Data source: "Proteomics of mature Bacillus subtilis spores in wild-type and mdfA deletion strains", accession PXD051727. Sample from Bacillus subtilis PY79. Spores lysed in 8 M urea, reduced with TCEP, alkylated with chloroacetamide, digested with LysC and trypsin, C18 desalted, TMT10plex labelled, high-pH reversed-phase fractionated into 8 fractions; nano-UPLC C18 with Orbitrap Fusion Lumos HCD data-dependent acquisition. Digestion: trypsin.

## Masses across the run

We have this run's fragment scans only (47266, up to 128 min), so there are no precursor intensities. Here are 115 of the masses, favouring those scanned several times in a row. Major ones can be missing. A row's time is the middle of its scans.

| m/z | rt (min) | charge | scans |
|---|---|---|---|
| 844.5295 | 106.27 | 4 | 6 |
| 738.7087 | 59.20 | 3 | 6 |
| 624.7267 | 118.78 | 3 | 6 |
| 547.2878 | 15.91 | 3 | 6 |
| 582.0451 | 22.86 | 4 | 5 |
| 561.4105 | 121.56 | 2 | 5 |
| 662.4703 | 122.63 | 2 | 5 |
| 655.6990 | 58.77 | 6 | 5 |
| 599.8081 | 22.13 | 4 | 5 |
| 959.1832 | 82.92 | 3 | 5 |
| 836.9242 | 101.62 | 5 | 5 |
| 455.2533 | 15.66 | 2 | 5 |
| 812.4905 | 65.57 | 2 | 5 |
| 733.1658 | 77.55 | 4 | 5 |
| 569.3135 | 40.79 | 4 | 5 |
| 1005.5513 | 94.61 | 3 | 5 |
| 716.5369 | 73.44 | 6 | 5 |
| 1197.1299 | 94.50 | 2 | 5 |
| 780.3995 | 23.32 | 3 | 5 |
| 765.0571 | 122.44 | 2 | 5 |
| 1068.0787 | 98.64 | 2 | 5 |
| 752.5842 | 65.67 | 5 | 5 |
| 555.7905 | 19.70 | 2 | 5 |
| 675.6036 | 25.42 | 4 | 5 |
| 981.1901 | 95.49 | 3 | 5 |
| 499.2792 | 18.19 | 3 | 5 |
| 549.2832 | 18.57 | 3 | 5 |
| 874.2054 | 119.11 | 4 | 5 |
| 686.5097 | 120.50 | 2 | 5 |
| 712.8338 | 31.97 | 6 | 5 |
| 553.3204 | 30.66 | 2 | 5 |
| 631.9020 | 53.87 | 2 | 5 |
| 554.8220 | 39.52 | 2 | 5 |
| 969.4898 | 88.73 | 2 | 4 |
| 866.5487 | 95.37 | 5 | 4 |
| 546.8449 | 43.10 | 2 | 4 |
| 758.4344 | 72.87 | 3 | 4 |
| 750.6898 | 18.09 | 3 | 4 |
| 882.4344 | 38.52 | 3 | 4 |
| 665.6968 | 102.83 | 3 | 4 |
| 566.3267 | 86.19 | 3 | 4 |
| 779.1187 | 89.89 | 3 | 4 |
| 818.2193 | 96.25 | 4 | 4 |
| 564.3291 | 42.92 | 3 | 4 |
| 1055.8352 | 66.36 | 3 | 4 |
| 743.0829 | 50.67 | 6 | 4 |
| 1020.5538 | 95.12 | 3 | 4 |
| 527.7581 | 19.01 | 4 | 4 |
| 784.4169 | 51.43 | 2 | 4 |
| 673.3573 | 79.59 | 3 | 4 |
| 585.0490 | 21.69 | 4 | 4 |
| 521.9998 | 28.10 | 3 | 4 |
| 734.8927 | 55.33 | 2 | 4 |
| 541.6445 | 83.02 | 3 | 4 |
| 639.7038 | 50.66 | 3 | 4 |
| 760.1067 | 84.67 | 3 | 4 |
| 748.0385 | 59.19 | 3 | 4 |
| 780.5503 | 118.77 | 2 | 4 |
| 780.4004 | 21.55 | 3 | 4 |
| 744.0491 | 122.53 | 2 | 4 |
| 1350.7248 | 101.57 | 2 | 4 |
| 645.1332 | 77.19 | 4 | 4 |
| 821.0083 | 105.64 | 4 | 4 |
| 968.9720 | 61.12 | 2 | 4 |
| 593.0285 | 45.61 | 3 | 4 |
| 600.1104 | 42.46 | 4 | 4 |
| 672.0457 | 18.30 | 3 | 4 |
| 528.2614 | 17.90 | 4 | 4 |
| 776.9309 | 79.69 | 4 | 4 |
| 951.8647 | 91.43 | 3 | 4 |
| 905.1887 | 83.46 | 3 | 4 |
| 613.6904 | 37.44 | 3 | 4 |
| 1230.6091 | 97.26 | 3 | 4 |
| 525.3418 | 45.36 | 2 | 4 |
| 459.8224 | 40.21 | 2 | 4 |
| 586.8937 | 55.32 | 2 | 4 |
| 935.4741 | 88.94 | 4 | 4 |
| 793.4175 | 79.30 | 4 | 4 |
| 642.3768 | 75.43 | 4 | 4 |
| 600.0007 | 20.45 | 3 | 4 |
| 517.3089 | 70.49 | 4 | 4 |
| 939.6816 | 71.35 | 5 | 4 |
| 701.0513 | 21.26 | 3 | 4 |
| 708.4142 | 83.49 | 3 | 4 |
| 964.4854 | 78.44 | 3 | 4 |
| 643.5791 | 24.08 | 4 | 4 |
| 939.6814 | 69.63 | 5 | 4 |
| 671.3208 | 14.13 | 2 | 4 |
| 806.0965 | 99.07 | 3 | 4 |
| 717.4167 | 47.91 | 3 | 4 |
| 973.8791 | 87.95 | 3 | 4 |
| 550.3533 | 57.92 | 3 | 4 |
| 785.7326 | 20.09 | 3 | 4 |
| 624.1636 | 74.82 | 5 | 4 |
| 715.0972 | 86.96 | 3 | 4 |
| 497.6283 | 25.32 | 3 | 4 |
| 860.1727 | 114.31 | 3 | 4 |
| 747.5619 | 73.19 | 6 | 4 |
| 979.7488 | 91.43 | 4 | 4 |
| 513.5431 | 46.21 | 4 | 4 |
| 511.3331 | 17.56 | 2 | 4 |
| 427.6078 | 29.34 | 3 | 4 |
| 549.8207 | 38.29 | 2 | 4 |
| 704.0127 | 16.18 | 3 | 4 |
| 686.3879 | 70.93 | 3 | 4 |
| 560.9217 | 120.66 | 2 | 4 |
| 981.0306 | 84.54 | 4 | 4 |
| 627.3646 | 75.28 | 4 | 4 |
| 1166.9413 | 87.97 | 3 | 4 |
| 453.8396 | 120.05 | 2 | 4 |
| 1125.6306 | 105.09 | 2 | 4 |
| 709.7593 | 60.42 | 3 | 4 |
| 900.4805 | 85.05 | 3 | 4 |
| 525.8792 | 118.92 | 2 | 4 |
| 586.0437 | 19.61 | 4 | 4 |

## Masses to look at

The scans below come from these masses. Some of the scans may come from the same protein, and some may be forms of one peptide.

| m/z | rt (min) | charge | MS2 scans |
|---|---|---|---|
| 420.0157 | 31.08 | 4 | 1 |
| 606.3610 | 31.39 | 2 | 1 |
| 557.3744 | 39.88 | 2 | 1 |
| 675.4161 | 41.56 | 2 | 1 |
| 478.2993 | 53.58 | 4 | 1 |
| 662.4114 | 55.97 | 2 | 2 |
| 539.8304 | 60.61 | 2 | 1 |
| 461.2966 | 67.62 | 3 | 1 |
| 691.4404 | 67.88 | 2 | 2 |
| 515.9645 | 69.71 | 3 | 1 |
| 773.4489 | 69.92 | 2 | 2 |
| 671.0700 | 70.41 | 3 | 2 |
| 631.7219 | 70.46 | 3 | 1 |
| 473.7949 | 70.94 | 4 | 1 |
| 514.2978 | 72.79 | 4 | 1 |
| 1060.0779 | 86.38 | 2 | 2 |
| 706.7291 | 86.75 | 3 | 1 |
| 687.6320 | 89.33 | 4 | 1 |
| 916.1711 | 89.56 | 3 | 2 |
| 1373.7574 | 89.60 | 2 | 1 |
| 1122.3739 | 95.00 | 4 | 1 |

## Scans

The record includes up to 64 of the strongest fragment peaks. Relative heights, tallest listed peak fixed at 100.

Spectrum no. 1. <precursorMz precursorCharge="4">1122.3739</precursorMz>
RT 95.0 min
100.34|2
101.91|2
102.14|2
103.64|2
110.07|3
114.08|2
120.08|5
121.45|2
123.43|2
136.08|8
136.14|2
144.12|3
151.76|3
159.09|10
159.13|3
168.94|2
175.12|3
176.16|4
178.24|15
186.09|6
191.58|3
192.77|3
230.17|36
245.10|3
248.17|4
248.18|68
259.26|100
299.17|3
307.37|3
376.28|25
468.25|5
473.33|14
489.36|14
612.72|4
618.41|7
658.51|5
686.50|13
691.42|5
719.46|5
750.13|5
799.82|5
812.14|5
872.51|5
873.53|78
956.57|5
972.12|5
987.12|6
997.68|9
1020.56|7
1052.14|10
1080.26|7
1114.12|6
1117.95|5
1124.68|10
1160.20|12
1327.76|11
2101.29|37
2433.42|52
Annotated peaks: no assignments
Assignment: no reliable match
Part of the spectrum fits: (+229.16)-VK(+229.16)PLTPPDRPVLSIEFANYGQAEWANLM(+15.99)PGTEIK(+229.16)/4 at m/z 1122.11, with 376.28 is y1; 489.36 is y2; 618.41 is y3; 686.50 is b2; 873.53 is y6; 997.68 is b5; 1020.56 is y7; 2101.29 is b15; 2433.42 is b18

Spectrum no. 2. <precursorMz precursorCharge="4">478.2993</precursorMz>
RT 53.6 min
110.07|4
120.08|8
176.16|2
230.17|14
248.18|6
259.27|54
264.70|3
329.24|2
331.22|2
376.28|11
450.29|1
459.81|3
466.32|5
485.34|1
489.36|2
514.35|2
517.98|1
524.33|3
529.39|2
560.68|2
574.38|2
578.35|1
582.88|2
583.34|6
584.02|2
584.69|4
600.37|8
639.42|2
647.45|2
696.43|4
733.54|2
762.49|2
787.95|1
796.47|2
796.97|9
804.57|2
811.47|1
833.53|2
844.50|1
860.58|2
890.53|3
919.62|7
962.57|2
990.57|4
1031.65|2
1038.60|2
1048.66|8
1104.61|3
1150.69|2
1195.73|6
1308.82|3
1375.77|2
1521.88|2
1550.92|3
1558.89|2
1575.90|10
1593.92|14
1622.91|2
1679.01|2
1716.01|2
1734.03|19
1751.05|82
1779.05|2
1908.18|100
Annotated peaks: 376.28 is y1; 733.54 is y2; 804.57 is y3; 459.81 is y4++; 524.33 is y5++; 329.24 is b1; 485.34 is b2; 600.37 is b3; 583.34 is b3-NH3; 696.43 is b4-NH3; 120.08 is imm. F; 230.17 is cleaved tag
Assignment: (+229.16)-VRDLFENAK(+229.16)K(+229.16) at M+3
Confidence: 90%
Other possibilities: none found
Protein: ATP-dependent zinc metalloprotease FtsH (ftsH, P37476)

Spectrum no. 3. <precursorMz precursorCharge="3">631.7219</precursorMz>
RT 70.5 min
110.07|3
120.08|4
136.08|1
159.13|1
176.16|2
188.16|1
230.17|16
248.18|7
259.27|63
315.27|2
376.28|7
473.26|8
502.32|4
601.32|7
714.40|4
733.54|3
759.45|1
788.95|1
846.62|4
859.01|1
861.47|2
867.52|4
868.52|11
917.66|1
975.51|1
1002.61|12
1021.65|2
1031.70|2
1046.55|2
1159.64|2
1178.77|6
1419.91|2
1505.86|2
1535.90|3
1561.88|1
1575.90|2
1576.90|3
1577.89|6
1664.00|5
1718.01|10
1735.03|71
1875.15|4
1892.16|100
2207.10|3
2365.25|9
Annotated peaks: 376.28 is y1; 733.54 is y2; 846.62 is y3; 917.66 is y4; 1031.70 is y5; 1178.77 is y6; 1419.91 is y8; 473.26 is b3; 601.32 is b4; 714.40 is b5; 861.47 is b6; 975.51 is b7; 1046.55 is b8; 1159.64 is b9; 759.45 is y9-NH3++; 1892.16 is parent; 120.08 is imm. F; 230.17 is cleaved tag
Assignment: (+229.16)-GADQIFNALK(+229.16)K(+229.16) at M+1
Confidence: 90%
Other possibilities: none found
Protein: ATP-dependent zinc metalloprotease FtsH (ftsH, P37476)

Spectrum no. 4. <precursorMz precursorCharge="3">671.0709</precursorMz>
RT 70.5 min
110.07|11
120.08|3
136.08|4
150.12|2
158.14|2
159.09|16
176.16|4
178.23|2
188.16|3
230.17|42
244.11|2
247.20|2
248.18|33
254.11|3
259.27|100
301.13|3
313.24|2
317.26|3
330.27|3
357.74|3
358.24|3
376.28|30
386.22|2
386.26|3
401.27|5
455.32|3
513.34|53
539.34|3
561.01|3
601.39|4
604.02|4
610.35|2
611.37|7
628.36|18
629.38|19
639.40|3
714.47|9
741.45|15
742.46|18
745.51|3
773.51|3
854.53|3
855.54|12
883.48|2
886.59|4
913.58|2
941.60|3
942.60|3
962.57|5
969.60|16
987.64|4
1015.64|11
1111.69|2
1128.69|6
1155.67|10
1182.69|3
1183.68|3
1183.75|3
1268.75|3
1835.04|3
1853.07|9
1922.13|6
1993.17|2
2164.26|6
Annotated peaks: 376.28 is y1; 539.34 is y2; 883.48 is y5; 773.51 is b2; 886.59 is b3; 1015.64 is b4; 1111.69 is b5-NH3; 745.51 is a2; 987.64 is a4; 136.08 is imm. Y; 159.09 is imm. W; 230.17 is cleaved tag
Assignment: (+229.16)-K(+229.16)WLEITNEYK(+229.16)
Confidence: 90%
Other possibilities: none found
Protein: Spore coat protein P (cotP, P96698)

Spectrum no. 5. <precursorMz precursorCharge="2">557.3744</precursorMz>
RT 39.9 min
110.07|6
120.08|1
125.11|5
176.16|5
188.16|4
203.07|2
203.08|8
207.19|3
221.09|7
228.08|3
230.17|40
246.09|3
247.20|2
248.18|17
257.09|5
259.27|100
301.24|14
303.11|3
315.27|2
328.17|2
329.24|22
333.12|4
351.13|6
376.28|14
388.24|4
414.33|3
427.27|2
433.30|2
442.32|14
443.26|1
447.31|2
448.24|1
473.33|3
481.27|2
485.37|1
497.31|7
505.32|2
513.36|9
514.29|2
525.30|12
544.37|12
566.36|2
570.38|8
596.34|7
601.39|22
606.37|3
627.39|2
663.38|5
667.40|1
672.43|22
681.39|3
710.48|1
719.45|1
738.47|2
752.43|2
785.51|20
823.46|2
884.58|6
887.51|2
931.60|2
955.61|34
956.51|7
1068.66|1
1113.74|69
Annotated peaks: 376.28 is y1; 447.31 is y2; 544.37 is y3; 601.39 is y4; 672.43 is y5; 785.51 is y6; 329.24 is b1; 442.32 is b2; 513.36 is b3; 570.38 is b4; 738.47 is b6; 301.24 is a1; 414.33 is a2; 485.37 is a3; 710.48 is a6; 1113.74 is parent; 230.17 is cleaved tag
Assignment: (+229.16)-VIAGPAK(+229.16)
Confidence: 99%
Other possibilities: none found
Protein: ATP-dependent zinc metalloprotease FtsH (ftsH, P37476)

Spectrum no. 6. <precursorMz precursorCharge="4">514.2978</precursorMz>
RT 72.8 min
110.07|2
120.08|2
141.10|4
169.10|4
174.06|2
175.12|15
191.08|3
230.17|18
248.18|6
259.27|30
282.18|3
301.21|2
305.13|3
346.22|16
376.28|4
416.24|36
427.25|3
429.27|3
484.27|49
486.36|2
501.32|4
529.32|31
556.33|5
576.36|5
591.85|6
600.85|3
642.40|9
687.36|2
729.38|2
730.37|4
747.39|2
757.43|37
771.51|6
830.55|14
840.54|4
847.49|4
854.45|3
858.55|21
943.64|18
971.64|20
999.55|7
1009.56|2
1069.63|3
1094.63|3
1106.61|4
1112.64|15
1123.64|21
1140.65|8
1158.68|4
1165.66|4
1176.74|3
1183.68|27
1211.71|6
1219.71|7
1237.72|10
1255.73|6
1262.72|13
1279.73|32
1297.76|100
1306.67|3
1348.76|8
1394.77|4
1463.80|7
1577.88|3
Annotated peaks: 175.12 is y1; 747.39 is y6; 600.85 is y10++; 1297.76 is y11; 301.21 is b1; 416.24 is b2; 529.32 is b3; 642.40 is b4; 757.43 is b5; 729.38 is y6-H2O; 730.37 is y6-NH3; 999.55 is y8-NH3; 1112.64 is y9-NH3; 556.33 is y9-H2O++; 1183.68 is y10-NH3; 591.85 is y10-H2O++; 1279.73 is y11-H2O; 1394.77 is y12-H2O; 501.32 is a3; 141.10 is int(PA-CO); 169.10 is int(PA); 282.18 is int(PAL); 120.08 is imm. F; 230.17 is cleaved tag
Assignment: (+229.16)-ADILDPALLRPGRFDR
Confidence: 99%
Other possibilities: none found
Protein: ATP-dependent zinc metalloprotease FtsH (ftsH, P37476)

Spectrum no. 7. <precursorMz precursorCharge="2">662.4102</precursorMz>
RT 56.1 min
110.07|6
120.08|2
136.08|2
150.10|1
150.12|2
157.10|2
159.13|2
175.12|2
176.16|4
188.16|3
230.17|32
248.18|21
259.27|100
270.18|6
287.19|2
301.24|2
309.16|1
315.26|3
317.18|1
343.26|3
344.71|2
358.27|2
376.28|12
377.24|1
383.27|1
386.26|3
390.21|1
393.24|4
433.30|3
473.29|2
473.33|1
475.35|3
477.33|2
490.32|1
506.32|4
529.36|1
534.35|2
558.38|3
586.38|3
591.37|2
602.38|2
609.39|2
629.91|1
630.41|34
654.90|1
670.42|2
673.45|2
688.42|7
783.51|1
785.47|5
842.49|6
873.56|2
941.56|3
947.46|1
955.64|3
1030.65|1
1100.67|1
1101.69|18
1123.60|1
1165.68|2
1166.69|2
Annotated peaks: 376.28 is y1; 433.30 is y2; 534.35 is y3; 591.37 is y4; 688.42 is y5; 785.47 is y6; 393.24 is y6++; 842.49 is y7; 941.56 is y8; 157.10 is b2; 270.18 is b3; 383.27 is b4; 358.27 is y1-H2O; 230.17 is cleaved tag
Assignment: GVLLVGPPGTGK(+229.16)
Confidence: 99%
Other possibilities: none found
Protein: ATP-dependent zinc metalloprotease FtsH (ftsH, P37476)

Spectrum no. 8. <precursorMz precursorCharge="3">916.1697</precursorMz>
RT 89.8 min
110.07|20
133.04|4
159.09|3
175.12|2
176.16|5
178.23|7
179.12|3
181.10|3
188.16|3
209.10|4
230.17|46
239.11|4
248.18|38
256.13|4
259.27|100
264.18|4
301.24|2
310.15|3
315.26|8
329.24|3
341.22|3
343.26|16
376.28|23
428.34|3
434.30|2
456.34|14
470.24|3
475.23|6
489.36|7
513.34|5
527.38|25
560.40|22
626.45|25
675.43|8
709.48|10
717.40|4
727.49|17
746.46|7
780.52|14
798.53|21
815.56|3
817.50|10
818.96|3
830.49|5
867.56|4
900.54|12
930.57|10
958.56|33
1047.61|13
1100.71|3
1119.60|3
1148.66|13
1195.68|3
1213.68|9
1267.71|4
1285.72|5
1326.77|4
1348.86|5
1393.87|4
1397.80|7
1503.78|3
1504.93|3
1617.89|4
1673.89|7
Annotated peaks: 376.28 is y1; 489.36 is y2; 560.40 is y3; 675.43 is y4; 746.46 is y5; 817.50 is y6; 343.26 is b1; 456.34 is b2; 527.38 is b3; 626.45 is b4; 727.49 is b5; 798.53 is b6; 958.56 is b7; 1213.68 is b10; 1326.77 is b11; 1397.80 is b12; 900.54 is y7-CH4SO; 1047.61 is y8-CH4SO; 1148.66 is y9-CH4SO; 1285.72 is y10-CH4SO; 1673.89 is y14-H2O; 709.48 is b5-H2O; 780.52 is b6-H2O; 1195.68 is b10-H2O; 1617.89 is b14-H2O; 315.26 is a1; 428.34 is a2; 930.57 is a7; 209.10 is int(AH); 239.11 is int(HT); 256.13 is int(PTG); 310.15 is int(AHT); 110.07 is imm. H; 133.04 is imm. C(cam); 230.17 is cleaved tag
Assignment: (+229.16)-ILAVTAC(+57.02)PTGIAHTFM(+15.99)AADALK(+229.16)
Confidence: 99%
Other possibilities: none found
Protein: PTS system fructose-specific EIIABC component (fruA, P71012)

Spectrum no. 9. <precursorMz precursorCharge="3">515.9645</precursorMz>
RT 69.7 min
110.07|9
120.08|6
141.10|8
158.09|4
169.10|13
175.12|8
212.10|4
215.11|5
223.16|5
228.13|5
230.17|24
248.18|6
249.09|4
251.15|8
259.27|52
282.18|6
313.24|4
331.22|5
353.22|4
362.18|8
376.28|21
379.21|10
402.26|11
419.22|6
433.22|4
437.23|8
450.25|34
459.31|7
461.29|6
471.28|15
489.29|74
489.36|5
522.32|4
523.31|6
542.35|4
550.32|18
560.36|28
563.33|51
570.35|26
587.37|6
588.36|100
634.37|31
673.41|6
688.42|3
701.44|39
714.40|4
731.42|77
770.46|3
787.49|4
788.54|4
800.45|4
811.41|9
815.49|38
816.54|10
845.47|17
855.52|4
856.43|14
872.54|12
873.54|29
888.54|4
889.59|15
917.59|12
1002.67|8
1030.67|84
Annotated peaks: 175.12 is y1; 379.21 is y3; 450.25 is y4; 563.33 is y5; 634.37 is y6; 731.42 is y7; 845.47 is y8; 331.22 is b1; 402.26 is b2; 489.29 is b3; 588.36 is b4; 701.44 is b5; 815.49 is b6; 158.09 is y1-NH3; 215.11 is y2-NH3; 362.18 is y3-NH3; 433.22 is y4-NH3; 714.40 is y7-NH3; 471.28 is b3-H2O; 570.35 is b4-H2O; 461.29 is a3; 560.36 is a4; 787.49 is a6; 141.10 is int(PA-CO); 169.10 is int(PA); 212.10 is int(NP); 228.13 is int(IN); 282.18 is int(PAI); 353.22 is int(PAIA); 120.08 is imm. F; 230.17 is cleaved tag
Assignment: (+229.16)-TASVINPAIAFGR
Confidence: 90%
Other possibilities: none found
Protein: PTS system fructose-specific EIIABC component (fruA, P71012)

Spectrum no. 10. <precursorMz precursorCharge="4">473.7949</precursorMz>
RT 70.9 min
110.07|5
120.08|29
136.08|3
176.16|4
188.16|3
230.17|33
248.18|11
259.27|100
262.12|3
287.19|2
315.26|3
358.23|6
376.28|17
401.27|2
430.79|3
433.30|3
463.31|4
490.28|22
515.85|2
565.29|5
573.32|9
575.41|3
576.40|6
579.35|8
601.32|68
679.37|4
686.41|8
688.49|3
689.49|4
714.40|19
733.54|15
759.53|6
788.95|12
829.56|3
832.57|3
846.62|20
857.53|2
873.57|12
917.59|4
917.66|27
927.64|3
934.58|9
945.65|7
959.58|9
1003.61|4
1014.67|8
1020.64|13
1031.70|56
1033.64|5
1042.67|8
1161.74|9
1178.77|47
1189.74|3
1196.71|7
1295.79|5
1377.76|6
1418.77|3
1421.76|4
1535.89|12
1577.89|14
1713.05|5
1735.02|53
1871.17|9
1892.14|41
Annotated peaks: 376.28 is y1; 733.54 is y2; 846.62 is y3; 917.66 is y4; 1031.70 is y5; 1178.77 is y6; 287.19 is b1; 358.23 is b2; 601.32 is b4; 714.40 is b5; 1014.67 is y5-NH3; 1161.74 is y6-NH3; 573.32 is a4; 686.41 is a5; 120.08 is imm. F; 230.17 is cleaved tag
Assignment: (+229.16)-GADQIFNALK(+229.16)K(+229.16)
Confidence: 99%
Other possibilities: none found
Protein: ATP-dependent zinc metalloprotease FtsH (ftsH, P37476)

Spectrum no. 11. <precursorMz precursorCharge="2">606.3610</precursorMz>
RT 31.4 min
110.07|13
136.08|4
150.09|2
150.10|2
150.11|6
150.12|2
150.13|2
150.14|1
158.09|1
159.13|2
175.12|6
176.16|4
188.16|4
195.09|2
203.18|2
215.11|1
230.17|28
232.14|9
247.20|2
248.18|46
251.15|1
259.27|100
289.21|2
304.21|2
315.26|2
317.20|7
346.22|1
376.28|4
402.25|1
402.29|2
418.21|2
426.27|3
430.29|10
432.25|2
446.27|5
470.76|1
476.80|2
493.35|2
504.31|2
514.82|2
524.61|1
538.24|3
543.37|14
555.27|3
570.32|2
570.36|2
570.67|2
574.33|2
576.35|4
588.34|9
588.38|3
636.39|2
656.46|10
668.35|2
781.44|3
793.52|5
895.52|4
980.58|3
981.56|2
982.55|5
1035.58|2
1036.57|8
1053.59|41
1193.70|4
Annotated peaks: 175.12 is y1; 232.14 is y2; 418.21 is y4; 555.27 is y5; 668.35 is y6; 781.44 is y7; 317.20 is b1; 430.29 is b2; 543.37 is b3; 656.46 is b4; 793.52 is b5; 158.09 is y1-NH3; 215.11 is y2-NH3; 538.24 is y5-NH3; 289.21 is a1; 402.29 is a2; 110.07 is imm. H; 230.17 is cleaved tag
Assignment: (+229.16)-SIIIHGEGR at M+1
Confidence: 99%
Other possibilities: none found
Protein: Probable enoyl-CoA hydratase (fadB, P94549)

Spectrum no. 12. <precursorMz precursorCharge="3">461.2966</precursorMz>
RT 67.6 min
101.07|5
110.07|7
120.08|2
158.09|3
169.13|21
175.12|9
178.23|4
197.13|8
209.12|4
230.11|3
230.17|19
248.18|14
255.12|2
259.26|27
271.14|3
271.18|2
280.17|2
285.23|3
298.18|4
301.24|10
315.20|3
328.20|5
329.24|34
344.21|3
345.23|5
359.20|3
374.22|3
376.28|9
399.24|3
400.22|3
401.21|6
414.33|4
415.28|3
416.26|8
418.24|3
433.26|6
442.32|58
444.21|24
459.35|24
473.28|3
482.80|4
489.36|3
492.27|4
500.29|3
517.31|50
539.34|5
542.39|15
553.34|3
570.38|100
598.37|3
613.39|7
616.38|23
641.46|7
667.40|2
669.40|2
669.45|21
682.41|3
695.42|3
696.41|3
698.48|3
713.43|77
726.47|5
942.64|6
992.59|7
Annotated peaks: 175.12 is y1; 345.23 is y3; 416.26 is y4; 517.31 is y5; 616.38 is y6; 713.43 is y7; 329.24 is b1; 442.32 is b2; 570.38 is b3; 669.45 is b4; 158.09 is y1-NH3; 271.18 is y2-NH3; 328.20 is y3-NH3; 399.24 is y4-NH3; 500.29 is y5-NH3; 598.37 is y6-H2O; 695.42 is y7-H2O; 696.41 is y7-NH3; 301.24 is a1; 414.33 is a2; 542.39 is a3; 641.46 is a4; 169.13 is int(VP-CO); 197.13 is int(VP); 230.11 is int(TAG); 280.17 is int(PVT-H2O); 298.18 is int(PVT); 101.07 is imm. Q; 230.17 is cleaved tag
Assignment: (+229.16)-VLQVPVTAGIR
Confidence: 99%
Other possibilities: none found
Protein: PTS system fructose-specific EIIABC component (fruA, P71012)

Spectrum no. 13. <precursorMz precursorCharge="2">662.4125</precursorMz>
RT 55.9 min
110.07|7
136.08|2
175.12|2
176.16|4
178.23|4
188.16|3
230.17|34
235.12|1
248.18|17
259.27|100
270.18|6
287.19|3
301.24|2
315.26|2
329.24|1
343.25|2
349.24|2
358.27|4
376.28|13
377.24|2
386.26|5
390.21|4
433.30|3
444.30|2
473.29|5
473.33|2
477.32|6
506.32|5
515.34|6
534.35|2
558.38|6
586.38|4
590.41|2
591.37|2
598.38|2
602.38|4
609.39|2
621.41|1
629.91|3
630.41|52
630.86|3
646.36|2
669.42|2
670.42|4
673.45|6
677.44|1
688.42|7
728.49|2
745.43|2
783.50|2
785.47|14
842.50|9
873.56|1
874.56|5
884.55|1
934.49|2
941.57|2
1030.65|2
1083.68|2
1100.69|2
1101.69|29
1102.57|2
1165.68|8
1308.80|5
The same precursor as scan 7 and at about the same time. Shared peaks include that scan's y1, y2, y3, y4, y5, y6, y7 and y8.
Annotated peaks: 376.28 is y1; 433.30 is y2; 534.35 is y3; 591.37 is y4; 688.42 is y5; 785.47 is y6; 842.50 is y7; 941.57 is y8; 270.18 is b3; 358.27 is y1-H2O; 230.17 is cleaved tag
Assignment: GVLLVGPPGTGK(+229.16)
Confidence: 90%
Other possibilities: none found
Protein: ATP-dependent zinc metalloprotease FtsH (ftsH, P37476)

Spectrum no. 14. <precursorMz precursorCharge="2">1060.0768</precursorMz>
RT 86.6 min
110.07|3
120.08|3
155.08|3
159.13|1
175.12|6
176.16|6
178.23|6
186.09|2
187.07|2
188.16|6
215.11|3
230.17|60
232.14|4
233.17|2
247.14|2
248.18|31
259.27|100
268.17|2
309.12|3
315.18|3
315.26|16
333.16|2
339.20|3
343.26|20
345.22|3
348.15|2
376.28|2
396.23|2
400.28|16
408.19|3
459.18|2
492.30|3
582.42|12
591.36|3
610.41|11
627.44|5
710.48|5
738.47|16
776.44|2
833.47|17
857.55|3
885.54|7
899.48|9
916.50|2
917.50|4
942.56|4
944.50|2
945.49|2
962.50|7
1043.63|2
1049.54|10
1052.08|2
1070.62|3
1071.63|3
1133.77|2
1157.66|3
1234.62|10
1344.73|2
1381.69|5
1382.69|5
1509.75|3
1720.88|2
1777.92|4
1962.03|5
Annotated peaks: 175.12 is y1; 232.14 is y2; 345.22 is y3; 492.30 is y4; 591.36 is y5; 776.44 is y7; 833.47 is y8; 962.50 is y9; 1049.54 is y10; 1234.62 is y12; 1381.69 is y13; 1509.75 is y14; 343.26 is b1; 400.28 is b2; 610.41 is b4; 738.47 is b5; 885.54 is b6; 942.56 is b7; 1070.62 is b8; 1157.66 is b9; 215.11 is y2-NH3; 315.26 is a1; 582.42 is a4; 710.48 is a5; 857.55 is a6; 268.17 is int(GPL); 333.16 is int(QFG); 339.20 is int(PLQ); 396.23 is int(GPLQ); 120.08 is imm. F; 230.17 is cleaved tag; 1071.63 is b8 13C; 1382.69 is y13 13C
Assignment: (+229.16)-LGPLQFGQSQ(+0.98)GGQVFLGR
Confidence: 99%
Other possibilities: none found
Protein: ATP-dependent zinc metalloprotease FtsH (ftsH, P37476)

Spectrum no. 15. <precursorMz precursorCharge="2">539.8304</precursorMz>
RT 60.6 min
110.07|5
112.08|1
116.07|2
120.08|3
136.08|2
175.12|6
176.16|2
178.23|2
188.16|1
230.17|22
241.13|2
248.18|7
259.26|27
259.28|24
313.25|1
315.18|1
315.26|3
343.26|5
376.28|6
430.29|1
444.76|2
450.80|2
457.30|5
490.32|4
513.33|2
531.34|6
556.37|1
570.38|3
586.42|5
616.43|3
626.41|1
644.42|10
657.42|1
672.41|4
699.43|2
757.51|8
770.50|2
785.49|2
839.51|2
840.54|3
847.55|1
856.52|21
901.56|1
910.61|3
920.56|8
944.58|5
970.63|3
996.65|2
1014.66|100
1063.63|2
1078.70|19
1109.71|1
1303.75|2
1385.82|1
Annotated peaks: 175.12 is y1; 343.26 is b1; 430.29 is b2; 531.34 is b3; 644.42 is b4; 757.51 is b5; 672.41 is y6-CH4SO; 513.33 is b3-H2O; 626.41 is b4-H2O; 840.54 is b6-CH4SO; 315.26 is a1; 616.43 is a4; 230.17 is cleaved tag
Assignment: (+229.16)-LSTLLM(+15.99)R
Confidence: 90%
Other possibilities: none found
Protein: PTS system fructose-specific EIIABC component (fruA, P71012)

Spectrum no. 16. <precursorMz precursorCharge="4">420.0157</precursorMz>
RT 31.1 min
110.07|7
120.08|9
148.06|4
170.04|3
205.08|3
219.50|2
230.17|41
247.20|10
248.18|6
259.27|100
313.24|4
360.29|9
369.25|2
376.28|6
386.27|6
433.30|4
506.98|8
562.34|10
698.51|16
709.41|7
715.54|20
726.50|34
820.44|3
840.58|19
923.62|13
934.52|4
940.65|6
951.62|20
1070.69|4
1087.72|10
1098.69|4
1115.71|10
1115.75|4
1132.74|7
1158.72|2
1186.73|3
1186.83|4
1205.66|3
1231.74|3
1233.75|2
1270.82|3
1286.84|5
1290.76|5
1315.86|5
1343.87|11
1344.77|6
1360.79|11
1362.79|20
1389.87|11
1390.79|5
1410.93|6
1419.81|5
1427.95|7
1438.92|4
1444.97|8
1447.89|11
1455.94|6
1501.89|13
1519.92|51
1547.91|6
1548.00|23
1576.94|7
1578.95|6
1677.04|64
Annotated peaks: 148.06 is y1; 205.08 is y2; 562.34 is y3; 709.41 is y4; 934.52 is y6; 840.58 is b3; 1115.71 is b5; 820.44 is y5-NH3; 726.50 is b2-NH3; 951.62 is b4-NH3; 1098.69 is b5-NH3; 1455.94 is b6-NH3; 715.54 is a2; 1087.72 is a5; 1677.04 is parent; 120.08 is imm. F; 230.17 is cleaved tag
Assignment: (+229.16)-RK(+229.16)PQFK(+229.16)GE
Confidence: 99%
Other possibilities: none found
Protein: Probable enoyl-CoA hydratase (fadB, P94549)

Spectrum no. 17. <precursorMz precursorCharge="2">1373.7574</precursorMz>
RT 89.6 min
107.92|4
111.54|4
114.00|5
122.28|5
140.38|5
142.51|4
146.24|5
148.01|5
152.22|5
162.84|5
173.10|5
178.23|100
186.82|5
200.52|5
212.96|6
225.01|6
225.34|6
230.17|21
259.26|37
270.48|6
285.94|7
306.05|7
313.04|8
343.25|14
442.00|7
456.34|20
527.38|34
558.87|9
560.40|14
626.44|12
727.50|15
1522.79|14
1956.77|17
The same neutral mass as scan 8, at another charge and at about the same time. Shared peaks include that scan's b1, b2, b3, b4, b5 and y3.
Annotated peaks: 560.40 is y3; 343.25 is b1; 456.34 is b2; 527.38 is b3; 626.44 is b4; 727.50 is b5; 230.17 is cleaved tag
Assignment: (+229.16)-ILAVTAC(+57.02)PTGIAHTFM(+15.99)AADALK(+229.16)
Confidence: 90%
Other possibilities: none found
Protein: PTS system fructose-specific EIIABC component (fruA, P71012)

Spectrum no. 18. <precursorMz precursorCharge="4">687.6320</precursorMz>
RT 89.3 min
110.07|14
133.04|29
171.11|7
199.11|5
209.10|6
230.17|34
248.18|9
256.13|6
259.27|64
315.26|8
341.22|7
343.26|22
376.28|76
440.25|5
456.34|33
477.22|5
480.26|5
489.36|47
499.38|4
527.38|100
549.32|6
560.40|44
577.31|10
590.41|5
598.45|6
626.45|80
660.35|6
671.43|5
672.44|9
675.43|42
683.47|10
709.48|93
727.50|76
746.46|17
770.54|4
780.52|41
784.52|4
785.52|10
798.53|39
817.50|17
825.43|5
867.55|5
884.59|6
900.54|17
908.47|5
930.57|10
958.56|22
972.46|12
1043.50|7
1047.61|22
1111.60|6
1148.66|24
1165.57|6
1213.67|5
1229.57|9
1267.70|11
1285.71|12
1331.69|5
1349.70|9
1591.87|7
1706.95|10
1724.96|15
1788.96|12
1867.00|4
Annotated peaks: 376.28 is y1; 489.36 is y2; 560.40 is y3; 675.43 is y4; 746.46 is y5; 817.50 is y6; 1111.60 is y8; 1349.70 is y10; 1788.96 is y15; 343.26 is b1; 456.34 is b2; 527.38 is b3; 626.45 is b4; 727.50 is b5; 798.53 is b6; 958.56 is b7; 900.54 is y7-CH4SO; 1047.61 is y8-CH4SO; 1148.66 is y9-CH4SO; 1285.71 is y10-CH4SO; 1331.69 is y10-H2O; 1724.96 is y15-CH4SO; 709.48 is b5-H2O; 780.52 is b6-H2O; 315.26 is a1; 499.38 is a3; 598.45 is a4; 770.54 is a6; 930.57 is a7; 171.11 is int(AV); 199.11 is int(PT); 209.10 is int(AH); 256.13 is int(PTG); 440.25 is int(PTGIA); 577.31 is int(PTGIAH); 110.07 is imm. H; 133.04 is imm. C(cam); 230.17 is cleaved tag
Assignment: (+229.16)-ILAVTAC(+57.02)PTGIAHTFM(+15.99)AADALK(+229.16) at M+1
Confidence: 98%
Other possibilities: none found
Protein: PTS system fructose-specific EIIABC component (fruA, P71012)

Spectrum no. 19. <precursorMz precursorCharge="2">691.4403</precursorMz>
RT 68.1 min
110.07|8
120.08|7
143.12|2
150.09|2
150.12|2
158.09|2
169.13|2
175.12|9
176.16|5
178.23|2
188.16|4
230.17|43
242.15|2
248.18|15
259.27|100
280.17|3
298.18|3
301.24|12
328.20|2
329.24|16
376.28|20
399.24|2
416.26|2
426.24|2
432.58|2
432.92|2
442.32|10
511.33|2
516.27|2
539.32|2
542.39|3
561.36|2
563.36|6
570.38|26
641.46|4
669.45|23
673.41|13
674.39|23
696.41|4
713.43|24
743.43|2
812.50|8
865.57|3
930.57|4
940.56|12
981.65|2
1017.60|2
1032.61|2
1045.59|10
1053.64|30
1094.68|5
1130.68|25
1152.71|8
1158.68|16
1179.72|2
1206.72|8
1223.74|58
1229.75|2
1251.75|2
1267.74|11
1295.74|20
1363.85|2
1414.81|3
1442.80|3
The same neutral mass as scan 12, at another charge. Recurring here: that scan's b1, b2, b3, b4, y1, y4 and y7.
Annotated peaks: 175.12 is y1; 416.26 is y4; 713.43 is y7; 812.50 is y8; 940.56 is y9; 1053.64 is y10; 329.24 is b1; 442.32 is b2; 570.38 is b3; 669.45 is b4; 865.57 is b6; 1094.68 is b9; 158.09 is y1-NH3; 328.20 is y3-NH3; 399.24 is y4-NH3; 696.41 is y7-NH3; 301.24 is a1; 542.39 is a3; 641.46 is a4; 242.15 is int(AGI); 280.17 is int(PVT-H2O); 298.18 is int(PVT); 426.24 is int(PVTAG); 539.32 is int(PVTAGI); 230.17 is cleaved tag
Assignment: (+229.16)-VLQVPVTAGIR
Confidence: 99%
Other possibilities: none found
Protein: PTS system fructose-specific EIIABC component (fruA, P71012)

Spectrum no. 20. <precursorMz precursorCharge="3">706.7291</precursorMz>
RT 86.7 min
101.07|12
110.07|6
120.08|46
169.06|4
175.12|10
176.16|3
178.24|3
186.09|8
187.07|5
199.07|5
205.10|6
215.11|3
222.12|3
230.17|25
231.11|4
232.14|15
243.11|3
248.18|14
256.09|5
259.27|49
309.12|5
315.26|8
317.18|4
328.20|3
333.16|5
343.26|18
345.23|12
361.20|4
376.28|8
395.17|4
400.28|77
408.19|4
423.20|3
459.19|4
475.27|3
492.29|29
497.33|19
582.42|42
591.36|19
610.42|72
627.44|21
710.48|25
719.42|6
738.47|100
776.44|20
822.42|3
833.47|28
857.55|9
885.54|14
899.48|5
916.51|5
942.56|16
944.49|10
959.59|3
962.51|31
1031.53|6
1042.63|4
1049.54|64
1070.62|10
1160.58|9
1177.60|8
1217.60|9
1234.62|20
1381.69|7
Against scan 14, the neutral mass is about 0.97 Da lighter. The peaks in common include scan 14's b8, y1, y2, y3, y4, y5, y7 and y8.
Annotated peaks: 175.12 is y1; 232.14 is y2; 345.23 is y3; 492.29 is y4; 591.36 is y5; 719.42 is y6; 776.44 is y7; 833.47 is y8; 343.26 is b1; 400.28 is b2; 497.33 is b3; 610.42 is b4; 738.47 is b5; 885.54 is b6; 942.56 is b7; 1070.62 is b8; 215.11 is y2-NH3; 328.20 is y3-NH3; 475.27 is y4-NH3; 944.49 is y9-NH3; 1031.53 is y10-NH3; 315.26 is a1; 582.42 is a4; 710.48 is a5; 857.55 is a6; 1042.63 is a8; 186.09 is int(GQ); 205.10 is int(FG); 243.11 is int(QGG); 333.16 is int(QFG); 101.07 is imm. Q; 120.08 is imm. F; 230.17 is cleaved tag
Assignment: (+229.16)-LGPLQFGQSQGGQVFLGR
Confidence: 99%
Other possibilities: none found
Protein: ATP-dependent zinc metalloprotease FtsH (ftsH, P37476)

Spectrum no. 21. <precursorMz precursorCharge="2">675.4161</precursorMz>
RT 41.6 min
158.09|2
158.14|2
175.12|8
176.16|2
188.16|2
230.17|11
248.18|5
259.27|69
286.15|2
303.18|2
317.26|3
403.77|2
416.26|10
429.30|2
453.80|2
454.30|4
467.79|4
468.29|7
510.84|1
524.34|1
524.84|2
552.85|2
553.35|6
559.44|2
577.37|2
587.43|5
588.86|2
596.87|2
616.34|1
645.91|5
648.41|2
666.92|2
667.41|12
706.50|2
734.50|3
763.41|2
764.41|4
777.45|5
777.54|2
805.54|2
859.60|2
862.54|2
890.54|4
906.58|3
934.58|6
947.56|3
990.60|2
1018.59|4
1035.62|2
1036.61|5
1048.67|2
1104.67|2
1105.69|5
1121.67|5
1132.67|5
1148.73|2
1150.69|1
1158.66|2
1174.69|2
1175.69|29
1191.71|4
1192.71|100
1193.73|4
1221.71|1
Annotated peaks: 175.12 is y1; 303.18 is y3; 416.26 is y4; 616.34 is y6; 763.41 is y7; 587.43 is b1; 734.50 is b2; 805.54 is b3; 934.58 is b4; 467.79 is b4++; 524.34 is b5++; 552.85 is b6++; 158.09 is y1-NH3; 286.15 is y3-NH3; 559.44 is a1; 706.50 is a2; 777.54 is a3; 906.58 is a4; 230.17 is cleaved tag
Assignment: (+229.16)-K(+229.16)FAELGAR
Confidence: 90%
Other possibilities: none found
Protein: ATP-dependent zinc metalloprotease FtsH (ftsH, P37476)

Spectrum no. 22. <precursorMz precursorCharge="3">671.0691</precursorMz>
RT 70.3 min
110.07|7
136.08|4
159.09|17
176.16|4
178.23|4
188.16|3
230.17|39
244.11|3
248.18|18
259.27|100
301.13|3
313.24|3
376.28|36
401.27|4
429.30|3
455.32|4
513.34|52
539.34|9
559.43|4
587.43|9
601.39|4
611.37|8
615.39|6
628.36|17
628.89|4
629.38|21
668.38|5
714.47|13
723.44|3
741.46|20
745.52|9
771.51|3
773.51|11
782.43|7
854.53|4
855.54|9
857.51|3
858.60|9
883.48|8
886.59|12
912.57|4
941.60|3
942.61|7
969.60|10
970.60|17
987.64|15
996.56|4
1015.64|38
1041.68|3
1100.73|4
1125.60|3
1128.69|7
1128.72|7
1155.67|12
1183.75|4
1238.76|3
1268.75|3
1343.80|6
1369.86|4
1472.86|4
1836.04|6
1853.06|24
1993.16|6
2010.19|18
The same precursor as scan 4 and at about the same time. Recurring here: that scan's b2, b3, b4, y1, y2 and y5.
Annotated peaks: 376.28 is y1; 539.34 is y2; 668.38 is y3; 782.43 is y4; 883.48 is y5; 996.56 is y6; 1125.60 is y7; 587.43 is b1; 773.51 is b2; 886.59 is b3; 1015.64 is b4; 1128.72 is b5; 615.39 is b6++; 1472.86 is b8; 559.43 is a1; 745.52 is a2; 858.60 is a3; 987.64 is a4; 1100.73 is a5; 136.08 is imm. Y; 159.09 is imm. W; 230.17 is cleaved tag
Assignment: (+229.16)-K(+229.16)WLEITNEYK(+229.16)
Confidence: 90%
Other possibilities: none found
Protein: Spore coat protein P (cotP, P96698)

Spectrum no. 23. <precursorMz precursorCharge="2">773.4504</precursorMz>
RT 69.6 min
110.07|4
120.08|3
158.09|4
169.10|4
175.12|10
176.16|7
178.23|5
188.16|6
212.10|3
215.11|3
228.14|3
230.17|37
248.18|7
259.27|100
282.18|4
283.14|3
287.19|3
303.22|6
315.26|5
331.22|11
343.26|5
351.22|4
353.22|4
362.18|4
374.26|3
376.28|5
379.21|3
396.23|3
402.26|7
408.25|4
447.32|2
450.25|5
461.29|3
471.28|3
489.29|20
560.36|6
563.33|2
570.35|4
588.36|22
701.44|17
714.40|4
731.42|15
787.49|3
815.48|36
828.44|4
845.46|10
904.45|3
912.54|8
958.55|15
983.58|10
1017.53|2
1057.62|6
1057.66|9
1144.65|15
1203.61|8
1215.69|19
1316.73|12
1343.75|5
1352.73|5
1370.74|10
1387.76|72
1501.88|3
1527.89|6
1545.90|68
Same neutral mass as scan 9, in a different charge state and at about the same time. The peaks in common include scan 9's b5, b6, y1, y3, y4, y5, y7 and y8.
Annotated peaks: 175.12 is y1; 379.21 is y3; 450.25 is y4; 563.33 is y5; 731.42 is y7; 845.46 is y8; 958.55 is y9; 1057.62 is y10; 1144.65 is y11; 1215.69 is y12; 331.22 is b1; 402.26 is b2; 489.29 is b3; 588.36 is b4; 701.44 is b5; 815.48 is b6; 912.54 is b7; 983.58 is b8; 158.09 is y1-NH3; 215.11 is y2-NH3; 362.18 is y3-NH3; 714.40 is y7-NH3; 828.44 is y8-NH3; 471.28 is b3-H2O; 570.35 is b4-H2O; 303.22 is a1; 374.26 is a2; 461.29 is a3; 560.36 is a4; 787.49 is a6; 1545.90 is parent; 282.18 is int(PAI); 283.14 is int(NPA); 353.22 is int(PAIA); 396.23 is int(INPA); 120.08 is imm. F; 230.17 is cleaved tag
Assignment: (+229.16)-TASVINPAIAFGR
Confidence: 99%
Other possibilities: none found
Protein: PTS system fructose-specific EIIABC component (fruA, P71012)

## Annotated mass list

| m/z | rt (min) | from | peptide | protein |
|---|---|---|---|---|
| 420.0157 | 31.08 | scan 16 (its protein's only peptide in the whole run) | (+229.16)-RK(+229.16)PQFK(+229.16)GE | fadB (rests on one peptide) |
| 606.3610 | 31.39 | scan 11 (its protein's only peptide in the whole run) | (+229.16)-SIIIHGEGR at M+1 | fadB (rests on one peptide) |
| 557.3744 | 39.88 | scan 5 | (+229.16)-VIAGPAK(+229.16) | ftsH |
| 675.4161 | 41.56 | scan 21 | (+229.16)-K(+229.16)FAELGAR | ftsH |
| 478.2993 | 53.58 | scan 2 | (+229.16)-VRDLFENAK(+229.16)K(+229.16) at M+3 | ftsH |
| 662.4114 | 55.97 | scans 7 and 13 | GVLLVGPPGTGK(+229.16) | ftsH |
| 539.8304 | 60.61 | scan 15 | (+229.16)-LSTLLM(+15.99)R | fruA |
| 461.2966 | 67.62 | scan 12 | (+229.16)-VLQVPVTAGIR | fruA |
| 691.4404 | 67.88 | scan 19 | (+229.16)-VLQVPVTAGIR | fruA |
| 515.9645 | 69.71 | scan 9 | (+229.16)-TASVINPAIAFGR | fruA |
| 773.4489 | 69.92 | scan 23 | (+229.16)-TASVINPAIAFGR | fruA |
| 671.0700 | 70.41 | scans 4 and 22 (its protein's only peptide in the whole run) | (+229.16)-K(+229.16)WLEITNEYK(+229.16) | cotP (rests on one peptide) |
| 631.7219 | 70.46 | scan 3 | (+229.16)-GADQIFNALK(+229.16)K(+229.16) at M+1 | ftsH |
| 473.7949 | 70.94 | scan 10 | (+229.16)-GADQIFNALK(+229.16)K(+229.16) | ftsH |
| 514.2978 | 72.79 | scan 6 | (+229.16)-ADILDPALLRPGRFDR | ftsH |
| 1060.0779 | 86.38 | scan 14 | (+229.16)-LGPLQFGQSQ(+0.98)GGQVFLGR | ftsH |
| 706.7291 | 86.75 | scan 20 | (+229.16)-LGPLQFGQSQGGQVFLGR | ftsH |
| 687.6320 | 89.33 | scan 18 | (+229.16)-ILAVTAC(+57.02)PTGIAHTFM(+15.99)AADALK(+229.16) at M+1 | fruA |
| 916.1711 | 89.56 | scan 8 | (+229.16)-ILAVTAC(+57.02)PTGIAHTFM(+15.99)AADALK(+229.16) | fruA |
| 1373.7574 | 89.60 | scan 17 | (+229.16)-ILAVTAC(+57.02)PTGIAHTFM(+15.99)AADALK(+229.16) | fruA |
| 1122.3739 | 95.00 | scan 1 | no label | - |

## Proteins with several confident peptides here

- Scans 2, 3, 5, 6, 7, 10, 13, 14, 20 and 21: 7 peptides of ATP-dependent zinc metalloprotease FtsH (ftsH, P37476). These scans cover residues 85-95, 185-192, 196-207, 242-251, 309-324, 401-407 and 520-537 of its 637 residues.
- Scans 8, 9, 12, 15, 17, 18, 19 and 23: 4 peptides of PTS system fructose-specific EIIABC component (fruA, P71012). These scans cover residues 70-82, 120-126, 172-193 and 246-256 of its 635 residues.
- Scans 11 and 16: 2 peptides of Probable enoyl-CoA hydratase (fadB, P94549). These scans cover residues 48-56 and 251-258 of its 258 residues.